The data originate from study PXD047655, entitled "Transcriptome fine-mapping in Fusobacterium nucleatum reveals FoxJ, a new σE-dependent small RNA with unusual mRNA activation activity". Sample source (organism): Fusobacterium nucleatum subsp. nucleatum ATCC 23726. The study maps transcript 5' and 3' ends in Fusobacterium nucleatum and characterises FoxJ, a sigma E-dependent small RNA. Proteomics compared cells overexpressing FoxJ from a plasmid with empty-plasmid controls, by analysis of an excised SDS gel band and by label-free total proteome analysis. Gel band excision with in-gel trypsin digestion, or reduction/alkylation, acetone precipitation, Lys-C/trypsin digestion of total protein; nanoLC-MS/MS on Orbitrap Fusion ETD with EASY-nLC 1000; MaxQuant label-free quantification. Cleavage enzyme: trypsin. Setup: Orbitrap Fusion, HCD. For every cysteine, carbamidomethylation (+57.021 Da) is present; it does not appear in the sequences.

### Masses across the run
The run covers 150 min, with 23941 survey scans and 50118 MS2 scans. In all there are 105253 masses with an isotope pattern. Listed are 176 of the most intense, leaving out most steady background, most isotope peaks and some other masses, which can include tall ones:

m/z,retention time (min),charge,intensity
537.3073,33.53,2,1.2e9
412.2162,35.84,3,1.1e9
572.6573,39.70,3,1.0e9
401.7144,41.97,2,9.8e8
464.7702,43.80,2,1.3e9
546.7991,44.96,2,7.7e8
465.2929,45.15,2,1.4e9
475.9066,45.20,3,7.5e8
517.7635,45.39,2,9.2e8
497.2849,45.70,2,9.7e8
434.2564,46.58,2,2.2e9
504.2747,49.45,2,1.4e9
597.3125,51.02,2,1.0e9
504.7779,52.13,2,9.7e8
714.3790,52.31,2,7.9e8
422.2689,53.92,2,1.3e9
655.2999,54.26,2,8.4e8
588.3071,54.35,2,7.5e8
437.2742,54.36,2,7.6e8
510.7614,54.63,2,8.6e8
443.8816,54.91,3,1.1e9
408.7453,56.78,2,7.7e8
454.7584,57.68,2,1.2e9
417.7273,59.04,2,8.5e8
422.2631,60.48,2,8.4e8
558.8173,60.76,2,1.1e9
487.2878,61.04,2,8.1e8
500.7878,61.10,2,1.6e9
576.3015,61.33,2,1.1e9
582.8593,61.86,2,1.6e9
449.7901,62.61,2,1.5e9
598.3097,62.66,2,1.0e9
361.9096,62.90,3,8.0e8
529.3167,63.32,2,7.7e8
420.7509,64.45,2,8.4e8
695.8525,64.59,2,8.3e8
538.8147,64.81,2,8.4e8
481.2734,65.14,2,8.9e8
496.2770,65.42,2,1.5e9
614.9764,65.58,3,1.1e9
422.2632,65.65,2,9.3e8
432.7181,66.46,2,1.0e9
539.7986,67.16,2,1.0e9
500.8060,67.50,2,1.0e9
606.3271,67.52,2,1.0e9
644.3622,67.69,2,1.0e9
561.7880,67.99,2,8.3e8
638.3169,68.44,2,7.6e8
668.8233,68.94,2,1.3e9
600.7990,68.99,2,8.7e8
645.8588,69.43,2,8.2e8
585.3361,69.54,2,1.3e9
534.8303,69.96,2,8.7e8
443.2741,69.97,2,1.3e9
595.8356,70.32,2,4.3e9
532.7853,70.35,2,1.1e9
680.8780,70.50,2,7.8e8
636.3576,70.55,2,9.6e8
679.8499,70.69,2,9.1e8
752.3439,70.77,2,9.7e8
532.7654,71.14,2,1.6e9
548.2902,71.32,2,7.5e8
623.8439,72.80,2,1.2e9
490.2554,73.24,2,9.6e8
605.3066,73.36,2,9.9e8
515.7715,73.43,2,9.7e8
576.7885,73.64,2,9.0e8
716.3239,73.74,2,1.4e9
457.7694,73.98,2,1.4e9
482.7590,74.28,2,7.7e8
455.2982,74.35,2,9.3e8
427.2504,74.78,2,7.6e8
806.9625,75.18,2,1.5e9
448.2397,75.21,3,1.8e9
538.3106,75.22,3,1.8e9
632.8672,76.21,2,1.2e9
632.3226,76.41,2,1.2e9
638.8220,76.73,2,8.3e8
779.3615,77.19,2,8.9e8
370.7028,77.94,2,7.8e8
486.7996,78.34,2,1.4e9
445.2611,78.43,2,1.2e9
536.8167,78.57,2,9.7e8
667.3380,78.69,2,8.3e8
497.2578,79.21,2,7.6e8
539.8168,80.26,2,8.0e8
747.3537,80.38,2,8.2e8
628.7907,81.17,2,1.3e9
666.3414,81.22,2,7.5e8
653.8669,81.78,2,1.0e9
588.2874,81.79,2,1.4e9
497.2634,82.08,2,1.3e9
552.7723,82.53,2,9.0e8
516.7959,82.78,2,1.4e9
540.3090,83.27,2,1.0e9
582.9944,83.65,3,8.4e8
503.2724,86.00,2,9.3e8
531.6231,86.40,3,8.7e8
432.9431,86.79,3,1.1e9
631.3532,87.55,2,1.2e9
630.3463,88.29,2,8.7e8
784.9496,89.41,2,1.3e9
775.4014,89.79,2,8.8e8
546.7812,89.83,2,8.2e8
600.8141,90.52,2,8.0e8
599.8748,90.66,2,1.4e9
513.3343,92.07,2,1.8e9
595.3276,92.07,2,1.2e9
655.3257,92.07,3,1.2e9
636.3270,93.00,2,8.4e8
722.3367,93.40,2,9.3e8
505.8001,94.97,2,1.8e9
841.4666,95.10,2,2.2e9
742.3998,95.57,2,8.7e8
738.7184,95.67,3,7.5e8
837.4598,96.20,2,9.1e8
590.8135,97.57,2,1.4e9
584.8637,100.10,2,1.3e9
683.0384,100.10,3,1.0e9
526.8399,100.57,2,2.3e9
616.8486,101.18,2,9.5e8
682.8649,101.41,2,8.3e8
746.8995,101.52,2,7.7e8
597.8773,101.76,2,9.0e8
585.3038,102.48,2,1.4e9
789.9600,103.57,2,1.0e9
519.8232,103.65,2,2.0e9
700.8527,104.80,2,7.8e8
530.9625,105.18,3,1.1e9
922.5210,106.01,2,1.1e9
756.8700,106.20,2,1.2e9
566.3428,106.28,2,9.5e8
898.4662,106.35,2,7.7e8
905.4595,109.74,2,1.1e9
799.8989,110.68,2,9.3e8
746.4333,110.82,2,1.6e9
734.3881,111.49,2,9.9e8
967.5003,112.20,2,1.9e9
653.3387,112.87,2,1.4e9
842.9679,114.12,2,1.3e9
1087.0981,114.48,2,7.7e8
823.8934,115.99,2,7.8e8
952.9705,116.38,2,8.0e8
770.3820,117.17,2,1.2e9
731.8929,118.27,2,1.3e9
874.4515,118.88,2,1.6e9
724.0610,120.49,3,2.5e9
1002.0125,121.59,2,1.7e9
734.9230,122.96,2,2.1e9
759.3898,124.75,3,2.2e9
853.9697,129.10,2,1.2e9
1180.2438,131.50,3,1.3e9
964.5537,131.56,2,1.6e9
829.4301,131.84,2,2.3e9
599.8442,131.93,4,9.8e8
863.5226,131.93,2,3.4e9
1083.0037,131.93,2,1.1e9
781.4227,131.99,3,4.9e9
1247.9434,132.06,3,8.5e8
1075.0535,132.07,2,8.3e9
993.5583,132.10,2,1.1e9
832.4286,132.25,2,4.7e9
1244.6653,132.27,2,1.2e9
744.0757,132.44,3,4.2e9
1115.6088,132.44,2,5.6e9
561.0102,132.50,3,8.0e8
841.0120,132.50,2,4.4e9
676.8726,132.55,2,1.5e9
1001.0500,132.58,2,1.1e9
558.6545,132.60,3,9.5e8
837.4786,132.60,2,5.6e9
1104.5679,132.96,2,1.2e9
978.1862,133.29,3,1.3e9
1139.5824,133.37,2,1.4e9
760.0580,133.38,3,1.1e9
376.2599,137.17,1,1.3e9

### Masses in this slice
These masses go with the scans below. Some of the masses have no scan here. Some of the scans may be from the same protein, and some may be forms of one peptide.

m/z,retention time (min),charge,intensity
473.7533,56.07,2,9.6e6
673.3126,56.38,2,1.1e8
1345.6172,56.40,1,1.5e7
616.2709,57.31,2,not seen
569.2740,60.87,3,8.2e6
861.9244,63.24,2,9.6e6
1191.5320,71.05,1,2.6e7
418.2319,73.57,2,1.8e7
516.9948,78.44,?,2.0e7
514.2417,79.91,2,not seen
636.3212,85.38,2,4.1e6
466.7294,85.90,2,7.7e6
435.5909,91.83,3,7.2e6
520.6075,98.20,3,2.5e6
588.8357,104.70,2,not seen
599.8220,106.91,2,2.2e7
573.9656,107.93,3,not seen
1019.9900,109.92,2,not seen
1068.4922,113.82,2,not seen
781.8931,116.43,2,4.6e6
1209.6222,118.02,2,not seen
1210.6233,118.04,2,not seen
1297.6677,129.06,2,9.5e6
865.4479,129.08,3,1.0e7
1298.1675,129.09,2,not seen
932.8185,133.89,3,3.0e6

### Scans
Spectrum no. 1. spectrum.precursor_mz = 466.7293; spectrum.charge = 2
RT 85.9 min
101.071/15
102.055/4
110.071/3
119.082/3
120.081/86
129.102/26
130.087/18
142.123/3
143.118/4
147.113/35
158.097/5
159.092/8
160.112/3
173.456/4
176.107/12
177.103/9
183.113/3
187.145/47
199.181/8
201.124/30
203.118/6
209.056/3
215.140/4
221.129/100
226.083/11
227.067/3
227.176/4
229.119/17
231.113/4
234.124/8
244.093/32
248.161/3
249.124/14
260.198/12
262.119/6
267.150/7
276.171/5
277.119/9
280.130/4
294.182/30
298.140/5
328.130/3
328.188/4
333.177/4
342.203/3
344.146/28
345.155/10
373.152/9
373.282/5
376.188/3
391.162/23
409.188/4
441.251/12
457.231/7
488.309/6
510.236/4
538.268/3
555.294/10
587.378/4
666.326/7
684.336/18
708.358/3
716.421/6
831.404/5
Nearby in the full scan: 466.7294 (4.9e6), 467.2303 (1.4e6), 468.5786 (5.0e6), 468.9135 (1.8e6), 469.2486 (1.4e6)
Leading candidate: TFENFFK
Probability: 99%
Source protein: DUF5105 domain-containing protein (FN0690, Q8RFK5)
Identified fragments:
147.11 → y1 +K
294.18 → y2 +F
441.25 → y3 +F
555.29 → y4 +N
684.34 → y5 +E
831.40 → y6 +F
249.12 → b2 +TF
129.10 → y1-H2O
130.09 → y1-NH3
276.17 → y2-H2O
538.27 → y4-NH3
666.33 → y5-H2O
231.11 → b2-H2O
221.13 → a2
226.08 → internal EN-H2O
234.12 → internal NF-CO
244.09 → internal EN
262.12 → internal NF
277.12 → internal FE
373.15 → internal FEN-H2O
391.16 → internal FEN
409.19 → internal NFF
102.06 → E immonium
120.08 → F immonium

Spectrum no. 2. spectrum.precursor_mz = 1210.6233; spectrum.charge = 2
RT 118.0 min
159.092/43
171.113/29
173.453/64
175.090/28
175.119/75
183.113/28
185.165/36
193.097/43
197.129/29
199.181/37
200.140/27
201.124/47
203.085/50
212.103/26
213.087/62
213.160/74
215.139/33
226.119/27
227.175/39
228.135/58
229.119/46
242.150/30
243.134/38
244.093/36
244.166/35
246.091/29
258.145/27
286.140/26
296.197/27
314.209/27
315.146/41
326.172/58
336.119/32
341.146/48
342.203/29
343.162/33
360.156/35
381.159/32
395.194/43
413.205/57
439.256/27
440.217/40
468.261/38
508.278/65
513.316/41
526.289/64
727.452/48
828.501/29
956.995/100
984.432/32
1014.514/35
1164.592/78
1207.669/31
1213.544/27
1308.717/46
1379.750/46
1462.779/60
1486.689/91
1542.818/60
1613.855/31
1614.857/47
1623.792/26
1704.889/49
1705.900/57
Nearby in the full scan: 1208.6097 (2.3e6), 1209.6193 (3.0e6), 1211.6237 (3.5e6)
Leading candidate: KYGDNNLAYATSLLNLTEVYR with an M+2 precursor
Probability: 85%
Source protein: Tetratricopeptide repeat protein (HMPREF0397_1312, D5RDM7)
Identified fragments:
175.12 → y1 +R
1207.67 → y10
1308.72 → y11 +T
1379.75 → y12 +A
1542.82 → y13 +Y
1613.86 → y14 +A
1614.86 → y14 13C

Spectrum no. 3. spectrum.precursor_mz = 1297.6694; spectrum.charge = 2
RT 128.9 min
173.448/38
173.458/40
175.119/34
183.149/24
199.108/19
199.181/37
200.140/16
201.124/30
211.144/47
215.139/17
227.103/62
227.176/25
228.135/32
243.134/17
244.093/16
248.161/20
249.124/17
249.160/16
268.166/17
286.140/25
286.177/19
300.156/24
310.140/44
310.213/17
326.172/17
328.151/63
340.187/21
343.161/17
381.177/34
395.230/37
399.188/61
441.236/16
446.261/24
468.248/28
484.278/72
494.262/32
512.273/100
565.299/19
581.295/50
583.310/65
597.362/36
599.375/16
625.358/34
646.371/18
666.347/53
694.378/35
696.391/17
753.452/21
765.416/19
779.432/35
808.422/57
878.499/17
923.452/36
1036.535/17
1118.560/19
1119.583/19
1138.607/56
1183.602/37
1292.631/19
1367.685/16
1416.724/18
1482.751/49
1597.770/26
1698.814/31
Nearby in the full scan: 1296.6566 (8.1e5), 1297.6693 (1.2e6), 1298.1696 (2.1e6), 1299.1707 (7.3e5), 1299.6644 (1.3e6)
Leading candidate: IPETALATVTN(+0.98)GEIFLDNLGEFTK
Probability: 90%
Source protein: Tetratricopeptide repeat protein (HMPREF0397_1312, D5RDM7)
Identified fragments:
248.16 → y2 +TK
395.23 → y3 +F
581.30 → y5 +GE
694.38 → y6 +L
808.42 → y7 +N
923.45 → y8 +D
1036.54 → y9 +L
1183.60 → y10 +F
1482.75 → y13 +GEI
1597.77 → y14 +N(+0.98)
1698.81 → y15 +T
211.14 → b2 +IP
340.19 → b3 +E
441.24 → b4 +T
512.27 → b5 +A
625.36 → b6 +L
696.39 → b7 +A
494.26 → b5-H2O
779.43 → b8-H2O
878.50 → b9-H2O
183.15 → a2
484.28 → a5
597.36 → a6
268.17 → internal TAL-H2O
286.18 → internal TAL
300.16 → internal GEI
310.14 → internal PET-H2O
328.15 → internal PET
343.16 → internal LDN
399.19 → internal PETA
583.31 → internal PETALA

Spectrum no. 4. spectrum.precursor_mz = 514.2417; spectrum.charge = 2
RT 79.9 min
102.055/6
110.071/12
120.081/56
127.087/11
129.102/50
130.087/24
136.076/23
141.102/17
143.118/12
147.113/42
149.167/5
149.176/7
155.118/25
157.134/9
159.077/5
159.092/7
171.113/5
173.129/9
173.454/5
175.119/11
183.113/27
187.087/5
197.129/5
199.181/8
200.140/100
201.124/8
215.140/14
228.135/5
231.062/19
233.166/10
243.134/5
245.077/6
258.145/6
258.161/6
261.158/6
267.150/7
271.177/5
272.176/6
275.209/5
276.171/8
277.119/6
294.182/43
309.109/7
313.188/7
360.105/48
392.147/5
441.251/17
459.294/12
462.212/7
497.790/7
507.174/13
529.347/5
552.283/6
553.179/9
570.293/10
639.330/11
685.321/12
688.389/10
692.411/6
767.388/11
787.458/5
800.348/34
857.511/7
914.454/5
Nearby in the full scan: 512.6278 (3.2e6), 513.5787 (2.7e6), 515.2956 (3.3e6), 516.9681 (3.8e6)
Leading candidate: NIDDEFFK
Probability: 99%
Source protein: Tetratricopeptide repeat protein (HMPREF0397_1312, D5RDM7)
Identified fragments:
147.11 → y1 +K
294.18 → y2 +F
441.25 → y3 +F
570.29 → y4 +E
685.32 → y5 +D
800.35 → y6 +D
228.14 → b2 +NI
129.10 → y1-H2O
130.09 → y1-NH3
276.17 → y2-H2O
552.28 → y4-H2O
200.14 → a2
360.11 → internal DDE
392.15 → internal DEF
507.17 → internal DDEF
102.06 → E immonium
120.08 → F immonium

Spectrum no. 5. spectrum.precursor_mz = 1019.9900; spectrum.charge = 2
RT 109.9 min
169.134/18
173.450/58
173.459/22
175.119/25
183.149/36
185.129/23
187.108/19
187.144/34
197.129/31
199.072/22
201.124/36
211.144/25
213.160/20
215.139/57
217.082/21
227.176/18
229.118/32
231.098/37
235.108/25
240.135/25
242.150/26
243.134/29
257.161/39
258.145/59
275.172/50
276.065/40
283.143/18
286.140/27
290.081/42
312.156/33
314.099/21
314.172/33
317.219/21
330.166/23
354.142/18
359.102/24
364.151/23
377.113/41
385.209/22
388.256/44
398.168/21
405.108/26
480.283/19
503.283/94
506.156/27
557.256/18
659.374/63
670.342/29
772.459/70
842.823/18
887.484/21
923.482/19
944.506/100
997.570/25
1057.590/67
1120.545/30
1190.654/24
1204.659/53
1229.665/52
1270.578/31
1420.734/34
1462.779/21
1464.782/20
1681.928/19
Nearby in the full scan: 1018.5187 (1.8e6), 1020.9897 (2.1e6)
Leading candidate: LTDCESEFLGDLGVDIQK
Probability: 99%
Source protein: Tetratricopeptide repeat protein (HMPREF0397_1312, D5RDM7)
Identified fragments:
275.17 → y2 +QK
388.26 → y3 +I
503.28 → y4 +D
659.37 → y6 +GV
772.46 → y7 +L
887.48 → y8 +D
944.51 → y9 +G
1057.59 → y10 +L
1204.66 → y11 +F
1420.73 → y13 +SE
215.14 → b2 +LT
330.17 → b3 +D
257.16 → y2-H2O
258.15 → y2-NH3
197.13 → b2-H2O
312.16 → b3-H2O
187.14 → a2
286.14 → internal LGD
359.10 → internal TDC-H2O
364.15 → internal SEF
377.11 → internal TDC
385.21 → internal DLGV
405.11 → internal DCE
506.16 → internal TDCE

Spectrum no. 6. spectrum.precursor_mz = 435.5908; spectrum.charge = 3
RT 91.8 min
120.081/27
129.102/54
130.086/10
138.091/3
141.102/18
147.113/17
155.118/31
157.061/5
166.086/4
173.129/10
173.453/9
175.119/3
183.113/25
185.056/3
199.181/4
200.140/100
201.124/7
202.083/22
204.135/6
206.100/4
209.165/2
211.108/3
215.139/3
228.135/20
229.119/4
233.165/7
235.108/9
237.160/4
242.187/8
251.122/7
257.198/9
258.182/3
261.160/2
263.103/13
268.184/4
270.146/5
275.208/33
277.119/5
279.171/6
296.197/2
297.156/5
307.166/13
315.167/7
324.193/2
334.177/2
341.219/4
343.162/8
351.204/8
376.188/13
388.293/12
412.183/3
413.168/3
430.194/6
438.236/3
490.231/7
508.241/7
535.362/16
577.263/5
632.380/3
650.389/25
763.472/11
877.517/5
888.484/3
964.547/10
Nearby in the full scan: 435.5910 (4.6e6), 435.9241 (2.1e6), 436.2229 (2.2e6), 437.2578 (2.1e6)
Leading candidate: NILSNIDFIKK
Probability: 99%
Source protein: Tetratricopeptide repeat protein (HMPREF0397_1312, D5RDM7)
Identified fragments:
147.11 → y1 +K
275.21 → y2 +K
388.29 → y3 +I
535.36 → y4 +F
268.18 → y4^2
650.39 → y5 +D
763.47 → y6 +I
877.52 → y7 +N
964.55 → y8 +S
228.14 → b2 +NI
341.22 → b3 +L
129.10 → y1-H2O
130.09 → y1-NH3
257.20 → y2-H2O
258.18 → y2-NH3
632.38 → y5-H2O
211.11 → b2-NH3
324.19 → b3-NH3
200.14 → a2
173.13 → internal LS-CO
183.11 → internal LS-H2O
201.12 → internal LS
202.08 → internal SN
229.12 → internal ID
233.17 → internal FI-CO
235.11 → internal DF-CO
242.19 → internal IK
261.16 → internal FI
263.10 → internal DF
297.16 → internal LSN-H2O
315.17 → internal LSN
343.16 → internal NID
376.19 → internal IDF
430.19 → internal SNID
490.23 → internal NIDF
120.08 → F immonium

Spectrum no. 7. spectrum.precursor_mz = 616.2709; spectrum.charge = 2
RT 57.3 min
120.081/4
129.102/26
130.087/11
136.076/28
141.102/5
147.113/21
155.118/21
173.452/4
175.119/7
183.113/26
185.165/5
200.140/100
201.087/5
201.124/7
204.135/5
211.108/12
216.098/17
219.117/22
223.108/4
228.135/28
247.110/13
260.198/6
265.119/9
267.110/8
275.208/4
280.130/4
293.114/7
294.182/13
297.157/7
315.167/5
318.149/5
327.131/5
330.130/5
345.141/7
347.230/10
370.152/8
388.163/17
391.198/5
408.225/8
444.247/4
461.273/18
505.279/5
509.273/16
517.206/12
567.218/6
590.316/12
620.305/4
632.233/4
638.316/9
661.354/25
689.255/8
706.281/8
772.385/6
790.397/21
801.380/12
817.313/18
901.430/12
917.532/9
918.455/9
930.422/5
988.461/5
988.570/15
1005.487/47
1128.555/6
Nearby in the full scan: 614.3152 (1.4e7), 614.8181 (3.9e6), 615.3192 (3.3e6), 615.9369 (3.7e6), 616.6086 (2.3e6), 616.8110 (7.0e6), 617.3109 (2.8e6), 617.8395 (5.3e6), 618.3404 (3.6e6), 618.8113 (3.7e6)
Leading candidate: YYDEAESNLK
Probability: 90%
Source protein: a variant or close relative of Tetratricopeptide repeat protein (HMPREF0397_1312, D5RDM7)
Identified fragments:
147.11 → y1 +K
260.20 → y2 +L
461.27 → y4 +SN
590.32 → y5 +E
661.35 → y6 +A
790.40 → y7 +E
129.10 → y1-H2O
130.09 → y1-NH3
444.25 → y4-NH3
772.39 → y7-H2O
136.08 → Y immonium

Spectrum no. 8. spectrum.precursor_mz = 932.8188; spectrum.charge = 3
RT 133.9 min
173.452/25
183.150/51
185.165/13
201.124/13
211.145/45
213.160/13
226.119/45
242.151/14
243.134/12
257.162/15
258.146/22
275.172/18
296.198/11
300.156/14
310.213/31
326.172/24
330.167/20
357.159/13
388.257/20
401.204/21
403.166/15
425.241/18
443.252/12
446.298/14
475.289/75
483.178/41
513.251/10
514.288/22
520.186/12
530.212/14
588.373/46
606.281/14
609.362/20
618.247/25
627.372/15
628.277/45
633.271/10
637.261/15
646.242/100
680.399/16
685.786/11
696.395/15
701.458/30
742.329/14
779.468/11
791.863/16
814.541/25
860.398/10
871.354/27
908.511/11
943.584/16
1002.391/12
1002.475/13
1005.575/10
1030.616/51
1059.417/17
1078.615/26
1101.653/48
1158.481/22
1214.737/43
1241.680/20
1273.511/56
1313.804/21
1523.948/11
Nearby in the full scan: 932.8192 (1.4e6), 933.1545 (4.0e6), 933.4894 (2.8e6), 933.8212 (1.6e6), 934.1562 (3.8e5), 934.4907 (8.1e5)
Leading candidate: GCHGAYPQMGVDPIVIASEIILSLQK
Probability: 99%
Source protein: Amidohydrolase (HMPREF0397_0972, D5RCN7)
Identified fragments:
275.17 → y2 +QK
388.26 → y3 +L
475.29 → y4 +S
588.37 → y5 +L
701.46 → y6 +I
814.54 → y7 +I
943.58 → y8 +E
1030.62 → y9 +S
1101.65 → y10 +A
1214.74 → y11 +I
1313.80 → y12 +V
1523.95 → y14 +PI
483.18 → b5
646.24 → b6 +Y
871.35 → b8 +PQ
1002.39 → b9 +M
1059.42 → b10 +G
530.21 → b10^2
1158.48 → b11 +V
1273.51 → b12 +D
637.26 → b12^2
685.79 → b13^2 +P
742.33 → b14^2 +I
791.86 → b15^2 +V
257.16 → y2-H2O
258.15 → y2-NH3
618.25 → a6
183.15 → internal PI-CO
185.17 → internal IV-CO
201.12 → internal LS
211.15 → internal PI
213.16 → internal IV
226.12 → internal PQ
242.15 → internal LQ
243.13 → internal EI
310.21 → internal PIV
326.17 → internal DPI
330.17 → internal SEI
357.16 → internal PQM
401.20 → internal IASE
403.17 → internal MGVD
425.24 → internal VDPI
443.25 → internal SEII
513.25 → internal PQMGV
628.28 → internal PQMGVD

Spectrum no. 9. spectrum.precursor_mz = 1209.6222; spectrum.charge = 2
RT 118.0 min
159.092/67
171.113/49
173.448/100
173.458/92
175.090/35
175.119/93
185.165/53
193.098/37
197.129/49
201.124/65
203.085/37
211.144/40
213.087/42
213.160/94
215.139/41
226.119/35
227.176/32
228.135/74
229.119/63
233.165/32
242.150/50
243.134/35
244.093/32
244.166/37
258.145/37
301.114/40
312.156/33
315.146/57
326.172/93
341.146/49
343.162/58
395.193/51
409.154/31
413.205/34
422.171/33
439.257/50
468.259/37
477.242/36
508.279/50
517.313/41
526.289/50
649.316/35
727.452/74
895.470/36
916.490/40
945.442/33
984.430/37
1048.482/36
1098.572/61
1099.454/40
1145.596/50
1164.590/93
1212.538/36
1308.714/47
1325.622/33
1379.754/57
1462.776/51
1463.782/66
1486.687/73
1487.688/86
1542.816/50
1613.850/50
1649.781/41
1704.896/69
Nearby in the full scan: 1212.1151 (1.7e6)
Leading candidate: KYGDNNLAYATSLLNLTEVYR
Probability: 90%
Source protein: Tetratricopeptide repeat protein (HMPREF0397_1312, D5RDM7)
Identified fragments:
175.12 → y1 +R
1308.71 → y11
1379.75 → y12 +A
1542.82 → y13 +Y
1613.85 → y14 +A

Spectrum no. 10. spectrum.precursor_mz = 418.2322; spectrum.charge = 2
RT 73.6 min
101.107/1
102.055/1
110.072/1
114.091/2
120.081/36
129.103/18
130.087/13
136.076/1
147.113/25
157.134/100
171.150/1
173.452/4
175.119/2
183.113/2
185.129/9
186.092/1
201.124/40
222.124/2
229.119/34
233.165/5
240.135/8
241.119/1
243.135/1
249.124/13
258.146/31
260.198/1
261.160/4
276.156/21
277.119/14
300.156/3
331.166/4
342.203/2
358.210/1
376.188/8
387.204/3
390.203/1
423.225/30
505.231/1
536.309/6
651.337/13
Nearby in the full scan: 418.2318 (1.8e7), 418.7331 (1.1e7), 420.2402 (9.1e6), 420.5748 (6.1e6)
Leading candidate: AIDIFEK
Probability: 99%
Source protein: Tetratricopeptide repeat protein (HMPREF0397_1312, D5RDM7)
Identified fragments:
147.11 → y1 +K
276.16 → y2 +E
423.23 → y3 +F
536.31 → y4 +I
651.34 → y5 +D
185.13 → b2 +AI
300.16 → b3 +D
129.10 → y1-H2O
130.09 → y1-NH3
258.15 → y2-H2O
157.13 → a2
201.12 → internal ID-CO
229.12 → internal ID
233.17 → internal IF-CO
249.12 → internal FE-CO
261.16 → internal IF
277.12 → internal FE
342.20 → internal IDI
376.19 → internal DIF
390.20 → internal IFE
505.23 → internal DIFE
101.11 → K immonium
102.06 → E immonium
120.08 → F immonium

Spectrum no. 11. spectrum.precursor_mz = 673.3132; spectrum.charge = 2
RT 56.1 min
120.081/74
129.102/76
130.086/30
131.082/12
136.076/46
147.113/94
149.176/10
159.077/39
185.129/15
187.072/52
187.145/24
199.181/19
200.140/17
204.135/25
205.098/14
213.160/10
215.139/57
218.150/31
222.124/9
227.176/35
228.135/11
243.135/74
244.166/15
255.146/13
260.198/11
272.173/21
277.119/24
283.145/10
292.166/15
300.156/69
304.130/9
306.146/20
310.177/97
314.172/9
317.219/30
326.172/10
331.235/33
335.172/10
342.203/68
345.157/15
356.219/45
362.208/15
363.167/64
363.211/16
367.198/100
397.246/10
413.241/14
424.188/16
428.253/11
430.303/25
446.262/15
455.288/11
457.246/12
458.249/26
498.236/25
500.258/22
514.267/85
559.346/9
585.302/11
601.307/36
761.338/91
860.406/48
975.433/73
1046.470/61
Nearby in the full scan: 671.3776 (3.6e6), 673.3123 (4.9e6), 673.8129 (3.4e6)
Leading candidate: DALADVCTGGNPR
Probability: 99%
Source protein: Lactaldehyde reductase domain protein (dhaT, D5RDY5)
Identified fragments:
272.17 → y2 +PR
500.26 → y5 +GGN
601.31 → y6 +T
761.34 → y7 +C
860.41 → y8 +V
975.43 → y9 +D
1046.47 → y10 +A
187.07 → b2 +DA
300.16 → b3 +L
255.15 → y2-NH3
159.08 → a2

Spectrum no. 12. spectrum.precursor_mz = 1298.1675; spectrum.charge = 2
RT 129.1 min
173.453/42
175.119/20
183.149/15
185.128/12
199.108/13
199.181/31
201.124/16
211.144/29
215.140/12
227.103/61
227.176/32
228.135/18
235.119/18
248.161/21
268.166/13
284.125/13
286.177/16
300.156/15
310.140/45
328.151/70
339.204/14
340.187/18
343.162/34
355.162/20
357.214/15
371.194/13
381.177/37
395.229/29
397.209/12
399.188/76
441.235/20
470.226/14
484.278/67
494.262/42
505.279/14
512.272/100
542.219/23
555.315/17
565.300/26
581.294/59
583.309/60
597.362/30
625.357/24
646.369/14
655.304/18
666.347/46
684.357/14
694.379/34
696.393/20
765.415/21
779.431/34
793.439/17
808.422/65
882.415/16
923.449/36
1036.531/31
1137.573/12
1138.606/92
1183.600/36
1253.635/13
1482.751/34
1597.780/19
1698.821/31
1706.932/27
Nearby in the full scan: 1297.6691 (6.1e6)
Leading candidate: IPETALSTVTNGEVFLDNLGEFTK
Probability: 99%
Source protein: a variant or close relative of Tetratricopeptide repeat protein (HMPREF0397_1312, D5RDM7)
Identified fragments:
248.16 → y2 +TK
395.23 → y3 +F
581.29 → y5 +GE
694.38 → y6 +L
808.42 → y7 +N
923.45 → y8 +D
1036.53 → y9 +L
1183.60 → y10 +F
211.14 → b2 +IP
340.19 → b3 +E
441.24 → b4 +T
512.27 → b5 +A
625.36 → b6 +L
494.26 → b5-H2O
183.15 → a2
484.28 → a5
597.36 → a6
268.17 → internal TAL-H2O
286.18 → internal TAL
300.16 → internal LGE
310.14 → internal PET-H2O
328.15 → internal PET
343.16 → internal LDN
399.19 → internal PETA

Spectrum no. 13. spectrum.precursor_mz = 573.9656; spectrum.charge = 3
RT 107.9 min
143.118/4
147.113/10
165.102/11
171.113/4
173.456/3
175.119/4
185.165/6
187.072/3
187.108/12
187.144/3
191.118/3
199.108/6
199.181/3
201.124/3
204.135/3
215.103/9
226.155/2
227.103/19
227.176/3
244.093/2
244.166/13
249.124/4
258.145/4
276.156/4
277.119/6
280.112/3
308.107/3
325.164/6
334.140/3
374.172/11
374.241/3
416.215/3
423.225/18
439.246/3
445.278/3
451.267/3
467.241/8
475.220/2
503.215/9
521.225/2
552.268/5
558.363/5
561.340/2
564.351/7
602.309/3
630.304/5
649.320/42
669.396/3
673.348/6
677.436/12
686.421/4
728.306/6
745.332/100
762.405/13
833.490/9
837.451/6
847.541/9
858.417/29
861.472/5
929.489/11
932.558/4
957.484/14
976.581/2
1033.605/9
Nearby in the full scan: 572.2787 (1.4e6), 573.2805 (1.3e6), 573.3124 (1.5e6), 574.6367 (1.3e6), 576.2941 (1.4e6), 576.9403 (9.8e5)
Leading candidate: RYFYDIVLPEFEK with an M+1 precursor
Probability: 99%
Source protein: Tetratricopeptide repeat protein (HMPREF0397_1312, D5RDM7)
Identified fragments:
147.11 → y1 +K
276.16 → y2 +E
423.23 → y3 +F
552.27 → y4 +E
649.32 → y5 +P
325.16 → y5^2
762.41 → y6 +L
861.47 → y7 +V
467.24 → b3 +RYF
630.30 → b4 +Y
745.33 → b5 +D
858.42 → b6 +I
957.48 → b7 +V
258.15 → y2-H2O
728.31 → b5-NH3
439.25 → a3
602.31 → a4
929.49 → a7
199.11 → internal PE-CO
227.10 → internal PE
249.12 → internal EF-CO
277.12 → internal EF
374.17 → internal PEF
503.22 → internal PEFE

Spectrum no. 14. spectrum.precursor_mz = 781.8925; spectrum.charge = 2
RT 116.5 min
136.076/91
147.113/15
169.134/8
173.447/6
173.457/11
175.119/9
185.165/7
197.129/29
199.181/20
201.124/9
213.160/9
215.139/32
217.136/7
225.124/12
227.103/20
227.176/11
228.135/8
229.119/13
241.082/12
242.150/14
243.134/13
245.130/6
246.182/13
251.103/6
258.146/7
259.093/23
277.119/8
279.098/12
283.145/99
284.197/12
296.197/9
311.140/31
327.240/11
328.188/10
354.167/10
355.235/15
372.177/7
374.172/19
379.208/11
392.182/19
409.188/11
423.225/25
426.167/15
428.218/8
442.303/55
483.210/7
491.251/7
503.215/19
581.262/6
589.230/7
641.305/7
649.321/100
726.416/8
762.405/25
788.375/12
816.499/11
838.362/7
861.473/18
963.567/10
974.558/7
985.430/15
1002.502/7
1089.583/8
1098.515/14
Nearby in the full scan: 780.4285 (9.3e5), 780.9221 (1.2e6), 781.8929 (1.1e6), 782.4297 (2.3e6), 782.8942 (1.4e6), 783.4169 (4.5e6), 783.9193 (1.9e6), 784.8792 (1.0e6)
Leading candidate: YFYDIVLPEFEK
Probability: 99%
Source protein: Tetratricopeptide repeat protein (HMPREF0397_1312, D5RDM7)
Identified fragments:
147.11 → y1 +K
423.23 → y3 +FE
649.32 → y5 +PE
762.41 → y6 +L
861.47 → y7 +V
974.56 → y8 +I
1089.58 → y9 +D
311.14 → b2 +YF
589.23 → b4 +YD
258.15 → y2-H2O
283.15 → a2
328.19 → internal DIV
374.17 → internal PEF
392.18 → internal YDI
426.17 → internal FYD
491.25 → internal YDIV
503.22 → internal PEFE
136.08 → Y immonium
Likely co-fragmented peptide: ELEEVFFNIPVVK (2+), giving b2 243.13, y2 246.18, b3 372.18, y4 442.30, y7 816.50, y8 963.57

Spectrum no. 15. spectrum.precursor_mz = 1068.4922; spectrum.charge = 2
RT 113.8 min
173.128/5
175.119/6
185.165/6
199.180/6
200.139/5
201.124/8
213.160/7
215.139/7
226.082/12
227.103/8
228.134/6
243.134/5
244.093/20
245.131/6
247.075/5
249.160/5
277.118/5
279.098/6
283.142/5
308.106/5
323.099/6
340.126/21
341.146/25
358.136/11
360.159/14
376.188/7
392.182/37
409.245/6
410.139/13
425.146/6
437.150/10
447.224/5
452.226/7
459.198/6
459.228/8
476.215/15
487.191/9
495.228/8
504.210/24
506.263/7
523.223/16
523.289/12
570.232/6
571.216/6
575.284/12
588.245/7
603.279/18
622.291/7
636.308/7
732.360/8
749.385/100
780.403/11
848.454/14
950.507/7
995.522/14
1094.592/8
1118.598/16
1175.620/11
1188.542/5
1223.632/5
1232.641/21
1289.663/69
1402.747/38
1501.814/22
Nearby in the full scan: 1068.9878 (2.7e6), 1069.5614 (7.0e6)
Leading candidate: ENNFTCFEVFVPENYVK
Probability: 99%
Source protein: Putative mutator MutT protein (HMPREF0397_2050, D5RFR5)
Identified fragments:
409.25 → y3 +YVK
523.29 → y4 +N
749.39 → y6 +PE
848.45 → y7 +V
995.52 → y8 +F
1094.59 → y9 +V
1223.63 → y10 +E
244.09 → b2 +EN
358.14 → b3 +N
506.26 → y4-NH3
732.36 → y6-NH3
226.08 → b2-H2O
340.13 → b3-H2O
487.19 → b4-H2O
588.25 → b5-H2O
341.15 → internal PEN
376.19 → internal FEV
437.15 → internal CFE
504.21 → internal PENY
603.28 → internal PENYV
Likely co-fragmented peptide: IYDMIVIGGGPAGLSAGIYGGR (2+), giving y1 175.12, b3 392.18, y4 452.23, b4 523.22, b5 636.31, y8 780.40, y10 950.51, y12 1118.60, y13 1175.62, y14 1232.64, y15 1289.66, y16 1402.75, y17 1501.81

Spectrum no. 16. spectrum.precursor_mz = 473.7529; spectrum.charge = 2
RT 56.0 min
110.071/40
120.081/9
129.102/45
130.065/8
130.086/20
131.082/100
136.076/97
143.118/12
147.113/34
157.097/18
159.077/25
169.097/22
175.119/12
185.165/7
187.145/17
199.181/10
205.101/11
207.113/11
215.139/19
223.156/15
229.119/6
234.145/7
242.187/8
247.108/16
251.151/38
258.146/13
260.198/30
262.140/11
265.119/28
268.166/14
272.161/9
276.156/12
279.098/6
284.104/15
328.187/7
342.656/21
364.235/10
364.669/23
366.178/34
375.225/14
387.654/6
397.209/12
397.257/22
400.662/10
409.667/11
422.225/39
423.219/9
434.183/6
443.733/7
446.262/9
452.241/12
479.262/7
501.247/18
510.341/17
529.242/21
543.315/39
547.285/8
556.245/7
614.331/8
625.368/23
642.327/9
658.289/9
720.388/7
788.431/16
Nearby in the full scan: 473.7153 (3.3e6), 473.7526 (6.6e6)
Leading candidate: SAYDLHLK
Probability: 50%
Alternative assignments: SAYDLHIK [50%]
Source protein: Tetratricopeptide repeat protein (HMPREF0397_1312, D5RDM7)
Identified fragments (top candidate):
147.11 → y1 +K
260.20 → y2 +L
397.26 → y3 +H
510.34 → y4 +L
625.37 → y5 +D
788.43 → y6 +Y
159.08 → b2 +SA
129.10 → y1-H2O
130.09 → y1-NH3
242.19 → y2-H2O
131.08 → a2
364.24 → internal LHL
366.18 → internal DLH
479.26 → internal DLHL
529.24 → internal YDLH
110.07 → H immonium
136.08 → Y immonium

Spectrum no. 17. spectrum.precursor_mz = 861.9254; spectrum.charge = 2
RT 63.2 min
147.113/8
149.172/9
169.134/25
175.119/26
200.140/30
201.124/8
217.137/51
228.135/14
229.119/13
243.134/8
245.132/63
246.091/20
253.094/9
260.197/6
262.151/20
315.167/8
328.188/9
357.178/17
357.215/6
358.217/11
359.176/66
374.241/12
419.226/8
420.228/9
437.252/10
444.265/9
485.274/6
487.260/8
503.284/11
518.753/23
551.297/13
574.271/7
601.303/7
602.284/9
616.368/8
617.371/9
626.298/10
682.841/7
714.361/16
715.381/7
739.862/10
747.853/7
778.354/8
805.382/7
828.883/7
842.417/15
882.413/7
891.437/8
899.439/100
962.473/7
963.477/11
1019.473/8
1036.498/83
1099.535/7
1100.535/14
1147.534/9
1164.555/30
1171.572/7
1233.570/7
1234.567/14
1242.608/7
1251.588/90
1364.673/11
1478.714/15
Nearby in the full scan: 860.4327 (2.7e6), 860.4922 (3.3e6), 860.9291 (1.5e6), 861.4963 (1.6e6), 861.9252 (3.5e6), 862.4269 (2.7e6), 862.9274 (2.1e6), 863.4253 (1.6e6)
Leading candidate: LMNISQHGQYNYVR
Probability: 99%
Source protein: Tetratricopeptide repeat protein (HMPREF0397_1312, D5RDM7)
Identified fragments:
175.12 → y1 +R
437.25 → y3 +YV
551.30 → y4 +N
714.36 → y5 +Y
842.42 → y6 +Q
899.44 → y7 +G
1036.50 → y8 +H
518.75 → y8^2
1164.56 → y9 +Q
1251.59 → y10 +S
626.30 → y10^2
1364.67 → y11 +I
682.84 → y11^2
1478.71 → y12 +N
739.86 → y12^2
805.38 → y13^2 +M
245.13 → b2 +LM
359.18 → b3 +N
420.23 → y3-NH3
882.41 → y7-NH3
1019.47 → y8-NH3
1147.53 → y9-NH3
574.27 → y9-NH3^2
1233.57 → y10-H2O
1234.57 → y10-NH3
217.14 → a2
200.14 → internal NI-CO
201.12 → internal IS
228.14 → internal NI
246.09 → internal MN
315.17 → internal NIS

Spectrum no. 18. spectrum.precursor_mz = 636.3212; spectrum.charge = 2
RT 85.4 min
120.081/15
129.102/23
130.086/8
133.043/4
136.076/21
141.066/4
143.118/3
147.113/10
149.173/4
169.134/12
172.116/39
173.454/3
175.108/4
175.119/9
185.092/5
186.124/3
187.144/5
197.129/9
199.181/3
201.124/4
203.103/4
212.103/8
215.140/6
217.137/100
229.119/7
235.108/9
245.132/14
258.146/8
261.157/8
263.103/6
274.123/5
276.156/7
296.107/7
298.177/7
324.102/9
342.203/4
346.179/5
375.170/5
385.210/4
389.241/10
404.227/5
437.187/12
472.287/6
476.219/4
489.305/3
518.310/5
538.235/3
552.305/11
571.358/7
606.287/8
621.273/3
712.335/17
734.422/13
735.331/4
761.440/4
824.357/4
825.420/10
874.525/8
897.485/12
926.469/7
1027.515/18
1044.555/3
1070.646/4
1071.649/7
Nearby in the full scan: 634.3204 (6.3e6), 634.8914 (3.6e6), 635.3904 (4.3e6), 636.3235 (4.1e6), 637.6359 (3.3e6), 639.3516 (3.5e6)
Leading candidate: MITTLCYLEK
Probability: 99%
Source protein: Putative mutator MutT protein (HMPREF0397_2050, D5RFR5)
Identified fragments:
147.11 → y1 +K
276.16 → y2 +E
389.24 → y3 +L
552.31 → y4 +Y
712.34 → y5 +C
825.42 → y6 +L
926.47 → y7 +T
1027.52 → y8 +T
245.13 → b2 +MI
346.18 → b3 +T
129.10 → y1-H2O
130.09 → y1-NH3
258.15 → y2-H2O
217.14 → a2
175.11 → internal TT-CO
185.09 → internal TT-H2O
187.14 → internal IT-CO
197.13 → internal IT-H2O
203.10 → internal TT
215.14 → internal IT
274.12 → internal LC
296.11 → internal CY-CO
324.10 → internal CY
375.17 → internal TLC
437.19 → internal LCY
476.22 → internal TTLC
538.24 → internal TLCY
133.04 → C(cam) immonium
136.08 → Y immonium

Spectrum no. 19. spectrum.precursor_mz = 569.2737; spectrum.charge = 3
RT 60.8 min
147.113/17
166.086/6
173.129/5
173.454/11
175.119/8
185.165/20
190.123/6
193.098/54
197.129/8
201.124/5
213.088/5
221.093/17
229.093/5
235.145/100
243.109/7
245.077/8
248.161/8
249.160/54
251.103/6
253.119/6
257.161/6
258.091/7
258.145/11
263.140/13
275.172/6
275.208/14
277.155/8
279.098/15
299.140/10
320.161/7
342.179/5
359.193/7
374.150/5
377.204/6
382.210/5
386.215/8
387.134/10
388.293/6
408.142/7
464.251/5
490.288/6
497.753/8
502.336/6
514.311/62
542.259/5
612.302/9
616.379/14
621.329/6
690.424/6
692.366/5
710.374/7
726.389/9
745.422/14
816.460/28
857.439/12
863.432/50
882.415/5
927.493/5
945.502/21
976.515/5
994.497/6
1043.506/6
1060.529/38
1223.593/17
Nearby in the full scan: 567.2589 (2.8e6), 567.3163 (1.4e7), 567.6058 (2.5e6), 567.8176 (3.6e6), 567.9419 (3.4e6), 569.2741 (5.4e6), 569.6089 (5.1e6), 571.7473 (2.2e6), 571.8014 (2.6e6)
Leading candidate: YVGYYDEAENNLKK
Probability: 99%
Source protein: Tetratricopeptide repeat protein (HMPREF0397_1312, D5RDM7)
Identified fragments:
147.11 → y1 +K
275.21 → y2 +K
388.29 → y3 +L
502.34 → y4 +N
616.38 → y5 +N
745.42 → y6 +E
816.46 → y7 +A
945.50 → y8 +E
1060.53 → y9 +D
1223.59 → y10 +Y
612.30 → y10^2
263.14 → b2 +YV
320.16 → b3 +G
927.49 → y8-H2O
464.25 → y8-H2O^2
1043.51 → y9-NH3
235.15 → a2
342.18 → internal NNL
408.14 → internal YDE

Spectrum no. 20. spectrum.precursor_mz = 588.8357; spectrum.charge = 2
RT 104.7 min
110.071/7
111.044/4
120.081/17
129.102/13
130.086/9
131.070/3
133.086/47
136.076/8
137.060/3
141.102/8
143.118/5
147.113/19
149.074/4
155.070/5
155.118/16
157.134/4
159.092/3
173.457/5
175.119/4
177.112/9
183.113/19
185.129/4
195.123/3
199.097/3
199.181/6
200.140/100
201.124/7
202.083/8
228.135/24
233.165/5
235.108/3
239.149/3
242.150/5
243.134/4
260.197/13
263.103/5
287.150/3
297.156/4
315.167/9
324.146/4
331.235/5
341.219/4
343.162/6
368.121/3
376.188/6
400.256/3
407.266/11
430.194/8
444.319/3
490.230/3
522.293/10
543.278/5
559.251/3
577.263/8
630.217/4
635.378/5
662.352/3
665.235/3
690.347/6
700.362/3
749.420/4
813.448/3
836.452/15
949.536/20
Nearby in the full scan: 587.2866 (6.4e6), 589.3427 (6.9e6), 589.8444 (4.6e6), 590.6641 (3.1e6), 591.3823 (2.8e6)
Against scan 6, the neutral mass is about 128.09 Da lighter. Recurring here: scan 6's b2, b3 and y1. Moved by the same mass: scan 6's y3 to 260.20 (y2 here), y4 to 407.27 (y3 here), y5 to 522.29 (y4 here), y6 to 635.38 (y5 here), y7 to 749.42 (y6 here).
Leading candidate: NILSNIDFIK
Probability: 99%
Source protein: Tetratricopeptide repeat protein (HMPREF0397_1312, D5RDM7)
Identified fragments:
147.11 → y1 +K
260.20 → y2 +I
407.27 → y3 +F
522.29 → y4 +D
635.38 → y5 +I
749.42 → y6 +N
836.45 → y7 +S
949.54 → y8 +L
228.14 → b2 +NI
341.22 → b3 +L
129.10 → y1-H2O
130.09 → y1-NH3
200.14 → a2
183.11 → internal LS-H2O
201.12 → internal LS
202.08 → internal SN
235.11 → internal DF-CO
263.10 → internal DF
297.16 → internal LSN-H2O
315.17 → internal LSN
343.16 → internal NID
376.19 → internal IDF
430.19 → internal SNID
490.23 → internal NIDF
120.08 → F immonium

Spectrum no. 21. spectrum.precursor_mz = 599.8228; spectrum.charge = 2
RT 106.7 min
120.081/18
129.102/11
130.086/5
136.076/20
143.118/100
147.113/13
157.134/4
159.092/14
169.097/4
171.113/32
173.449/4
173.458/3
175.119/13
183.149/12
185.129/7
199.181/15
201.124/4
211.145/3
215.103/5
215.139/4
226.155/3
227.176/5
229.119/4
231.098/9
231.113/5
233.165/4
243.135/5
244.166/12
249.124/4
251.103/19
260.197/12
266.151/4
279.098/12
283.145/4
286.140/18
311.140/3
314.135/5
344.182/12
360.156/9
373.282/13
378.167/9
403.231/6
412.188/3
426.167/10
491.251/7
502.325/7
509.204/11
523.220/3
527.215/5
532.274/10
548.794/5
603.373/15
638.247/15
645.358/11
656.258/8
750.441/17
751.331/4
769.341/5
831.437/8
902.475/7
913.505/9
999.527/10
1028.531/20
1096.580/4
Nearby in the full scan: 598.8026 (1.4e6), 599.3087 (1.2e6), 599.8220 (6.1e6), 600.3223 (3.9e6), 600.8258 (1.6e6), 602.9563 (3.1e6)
Leading candidate: AVDYFTELLK
Probability: 99%
Source protein: DUF5105 domain-containing protein (FN0690, Q8RFK5)
Identified fragments:
147.11 → y1 +K
260.20 → y2 +L
373.28 → y3 +L
502.33 → y4 +E
603.37 → y5 +T
750.44 → y6 +F
913.51 → y7 +Y
1028.53 → y8 +D
171.11 → b2 +AV
286.14 → b3 +D
129.10 → y1-H2O
130.09 → y1-NH3
143.12 → a2
199.18 → internal LL-CO
215.10 → internal VD
215.14 → internal EL-CO
227.18 → internal LL
231.10 → internal TE
231.11 → internal FT-H2O
243.14 → internal EL
249.12 → internal FT
251.10 → internal DY-CO
279.10 → internal DY
283.15 → internal YF-CO
311.14 → internal YF
344.18 → internal TEL
378.17 → internal VDY
412.19 → internal YFT
426.17 → internal DYF
491.25 → internal FTEL
527.22 → internal DYFT
120.08 → F immonium
136.08 → Y immonium
Likely co-fragmented peptide: LAVEDATPPAWLELDR (3+), giving y1 175.12, b2 185.13, y3 403.23, y4 532.27, y5 645.36, y6 831.44, y7 902.48, y8 999.53, y9 1096.58

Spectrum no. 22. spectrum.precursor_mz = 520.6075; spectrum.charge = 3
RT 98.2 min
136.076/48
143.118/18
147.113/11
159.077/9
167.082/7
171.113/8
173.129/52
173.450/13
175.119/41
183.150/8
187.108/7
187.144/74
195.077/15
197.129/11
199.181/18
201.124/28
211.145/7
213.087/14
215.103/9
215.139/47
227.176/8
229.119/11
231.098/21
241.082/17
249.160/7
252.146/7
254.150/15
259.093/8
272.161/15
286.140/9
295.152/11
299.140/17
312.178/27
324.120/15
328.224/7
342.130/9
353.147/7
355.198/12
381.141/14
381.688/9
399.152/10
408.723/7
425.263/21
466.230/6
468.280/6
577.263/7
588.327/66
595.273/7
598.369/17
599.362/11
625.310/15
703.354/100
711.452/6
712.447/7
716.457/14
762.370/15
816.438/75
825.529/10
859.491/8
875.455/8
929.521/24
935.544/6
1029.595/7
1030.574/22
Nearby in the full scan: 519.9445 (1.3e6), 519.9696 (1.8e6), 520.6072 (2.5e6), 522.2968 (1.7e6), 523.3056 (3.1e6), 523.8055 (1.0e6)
Leading candidate: EETGLTLIDYIHR
Probability: 99%
Source protein: Putative mutator MutT protein (HMPREF0397_2050, D5RFR5)
Identified fragments:
175.12 → y1 +R
312.18 → y2 +H
425.26 → y3 +I
588.33 → y4 +Y
703.35 → y5 +D
816.44 → y6 +I
408.72 → y6^2
929.52 → y7 +L
1030.57 → y8 +T
259.09 → b2 +EE
295.15 → y2-NH3
241.08 → b2-H2O
342.13 → b3-H2O
399.15 → b4-H2O
231.10 → a2
143.12 → internal GL-CO
159.08 → internal TG
171.11 → internal GL
187.14 → internal LT-CO
197.13 → internal LT-H2O
199.18 → internal LI-CO
201.12 → internal ID-CO
215.14 → internal LT
227.18 → internal LI
229.12 → internal ID
254.15 → internal TGL-H2O
272.16 → internal TGL
328.22 → internal LTL
136.08 → Y immonium

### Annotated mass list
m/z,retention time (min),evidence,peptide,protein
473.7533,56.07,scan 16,SAYDLHLK (I or L uncertain),Tetratricopeptide repeat protein (D5RDM7)
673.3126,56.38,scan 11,DALADVCTGGNPR,dhaT
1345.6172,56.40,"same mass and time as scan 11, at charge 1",DALADVCTGGNPR,dhaT
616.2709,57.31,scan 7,YYDEAESNLK,a variant or close relative of Tetratricopeptide repeat protein (D5RDM7)
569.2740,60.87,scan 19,YVGYYDEAENNLKK,Tetratricopeptide repeat protein (D5RDM7)
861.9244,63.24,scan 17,LMNISQHGQYNYVR,Tetratricopeptide repeat protein (D5RDM7)
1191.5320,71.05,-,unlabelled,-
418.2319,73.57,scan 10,AIDIFEK,Tetratricopeptide repeat protein (D5RDM7)
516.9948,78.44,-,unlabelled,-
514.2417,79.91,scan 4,NIDDEFFK,Tetratricopeptide repeat protein (D5RDM7)
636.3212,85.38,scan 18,MITTLCYLEK,Putative mutator MutT protein (D5RFR5)
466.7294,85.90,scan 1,TFENFFK,DUF5105 domain-containing protein (Q8RFK5)
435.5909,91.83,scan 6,NILSNIDFIKK,Tetratricopeptide repeat protein (D5RDM7)
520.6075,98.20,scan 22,EETGLTLIDYIHR,Putative mutator MutT protein (D5RFR5)
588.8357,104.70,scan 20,NILSNIDFIK,Tetratricopeptide repeat protein (D5RDM7)
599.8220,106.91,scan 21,AVDYFTELLK,DUF5105 domain-containing protein (Q8RFK5)
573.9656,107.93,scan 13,RYFYDIVLPEFEK with an M+1 precursor,Tetratricopeptide repeat protein (D5RDM7)
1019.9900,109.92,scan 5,LTDCESEFLGDLGVDIQK,Tetratricopeptide repeat protein (D5RDM7)
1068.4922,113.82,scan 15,ENNFTCFEVFVPENYVK,Putative mutator MutT protein (D5RFR5)
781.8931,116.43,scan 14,YFYDIVLPEFEK,Tetratricopeptide repeat protein (D5RDM7)
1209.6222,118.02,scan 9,KYGDNNLAYATSLLNLTEVYR,Tetratricopeptide repeat protein (D5RDM7)
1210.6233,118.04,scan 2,KYGDNNLAYATSLLNLTEVYR with an M+2 precursor,Tetratricopeptide repeat protein (D5RDM7)
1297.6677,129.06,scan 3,IPETALATVTN(+0.98)GEIFLDNLGEFTK,Tetratricopeptide repeat protein (D5RDM7)
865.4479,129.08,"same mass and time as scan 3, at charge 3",IPETALATVTN(+0.98)GEIFLDNLGEFTK,Tetratricopeptide repeat protein (D5RDM7)
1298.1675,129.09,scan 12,IPETALSTVTNGEVFLDNLGEFTK,a variant or close relative of Tetratricopeptide repeat protein (D5RDM7)
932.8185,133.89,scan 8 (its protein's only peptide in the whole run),GCHGAYPQMGVDPIVIASEIILSLQK,Amidohydrolase (D5RCN7) (rests on one peptide)

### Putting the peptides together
- Scans 1 and 21: 2 peptides of DUF5105 domain-containing protein (FN0690, Q8RFK5). These scans cover residues 13-19 and 99-108 of its 154 residues.
- Scans 2, 3, 4, 5, 6, 7, 9, 10, 12, 13, 14, 16, 17, 19 and 20: 14 peptides of Tetratricopeptide repeat protein (HMPREF0397_1312, D5RDM7) or of its close relatives.
- Scans 15, 18 and 22: 3 peptides of Putative mutator MutT protein (HMPREF0397_2050, D5RFR5). These scans cover residues 1-10, 54-66 and 152-168 of its 252 residues.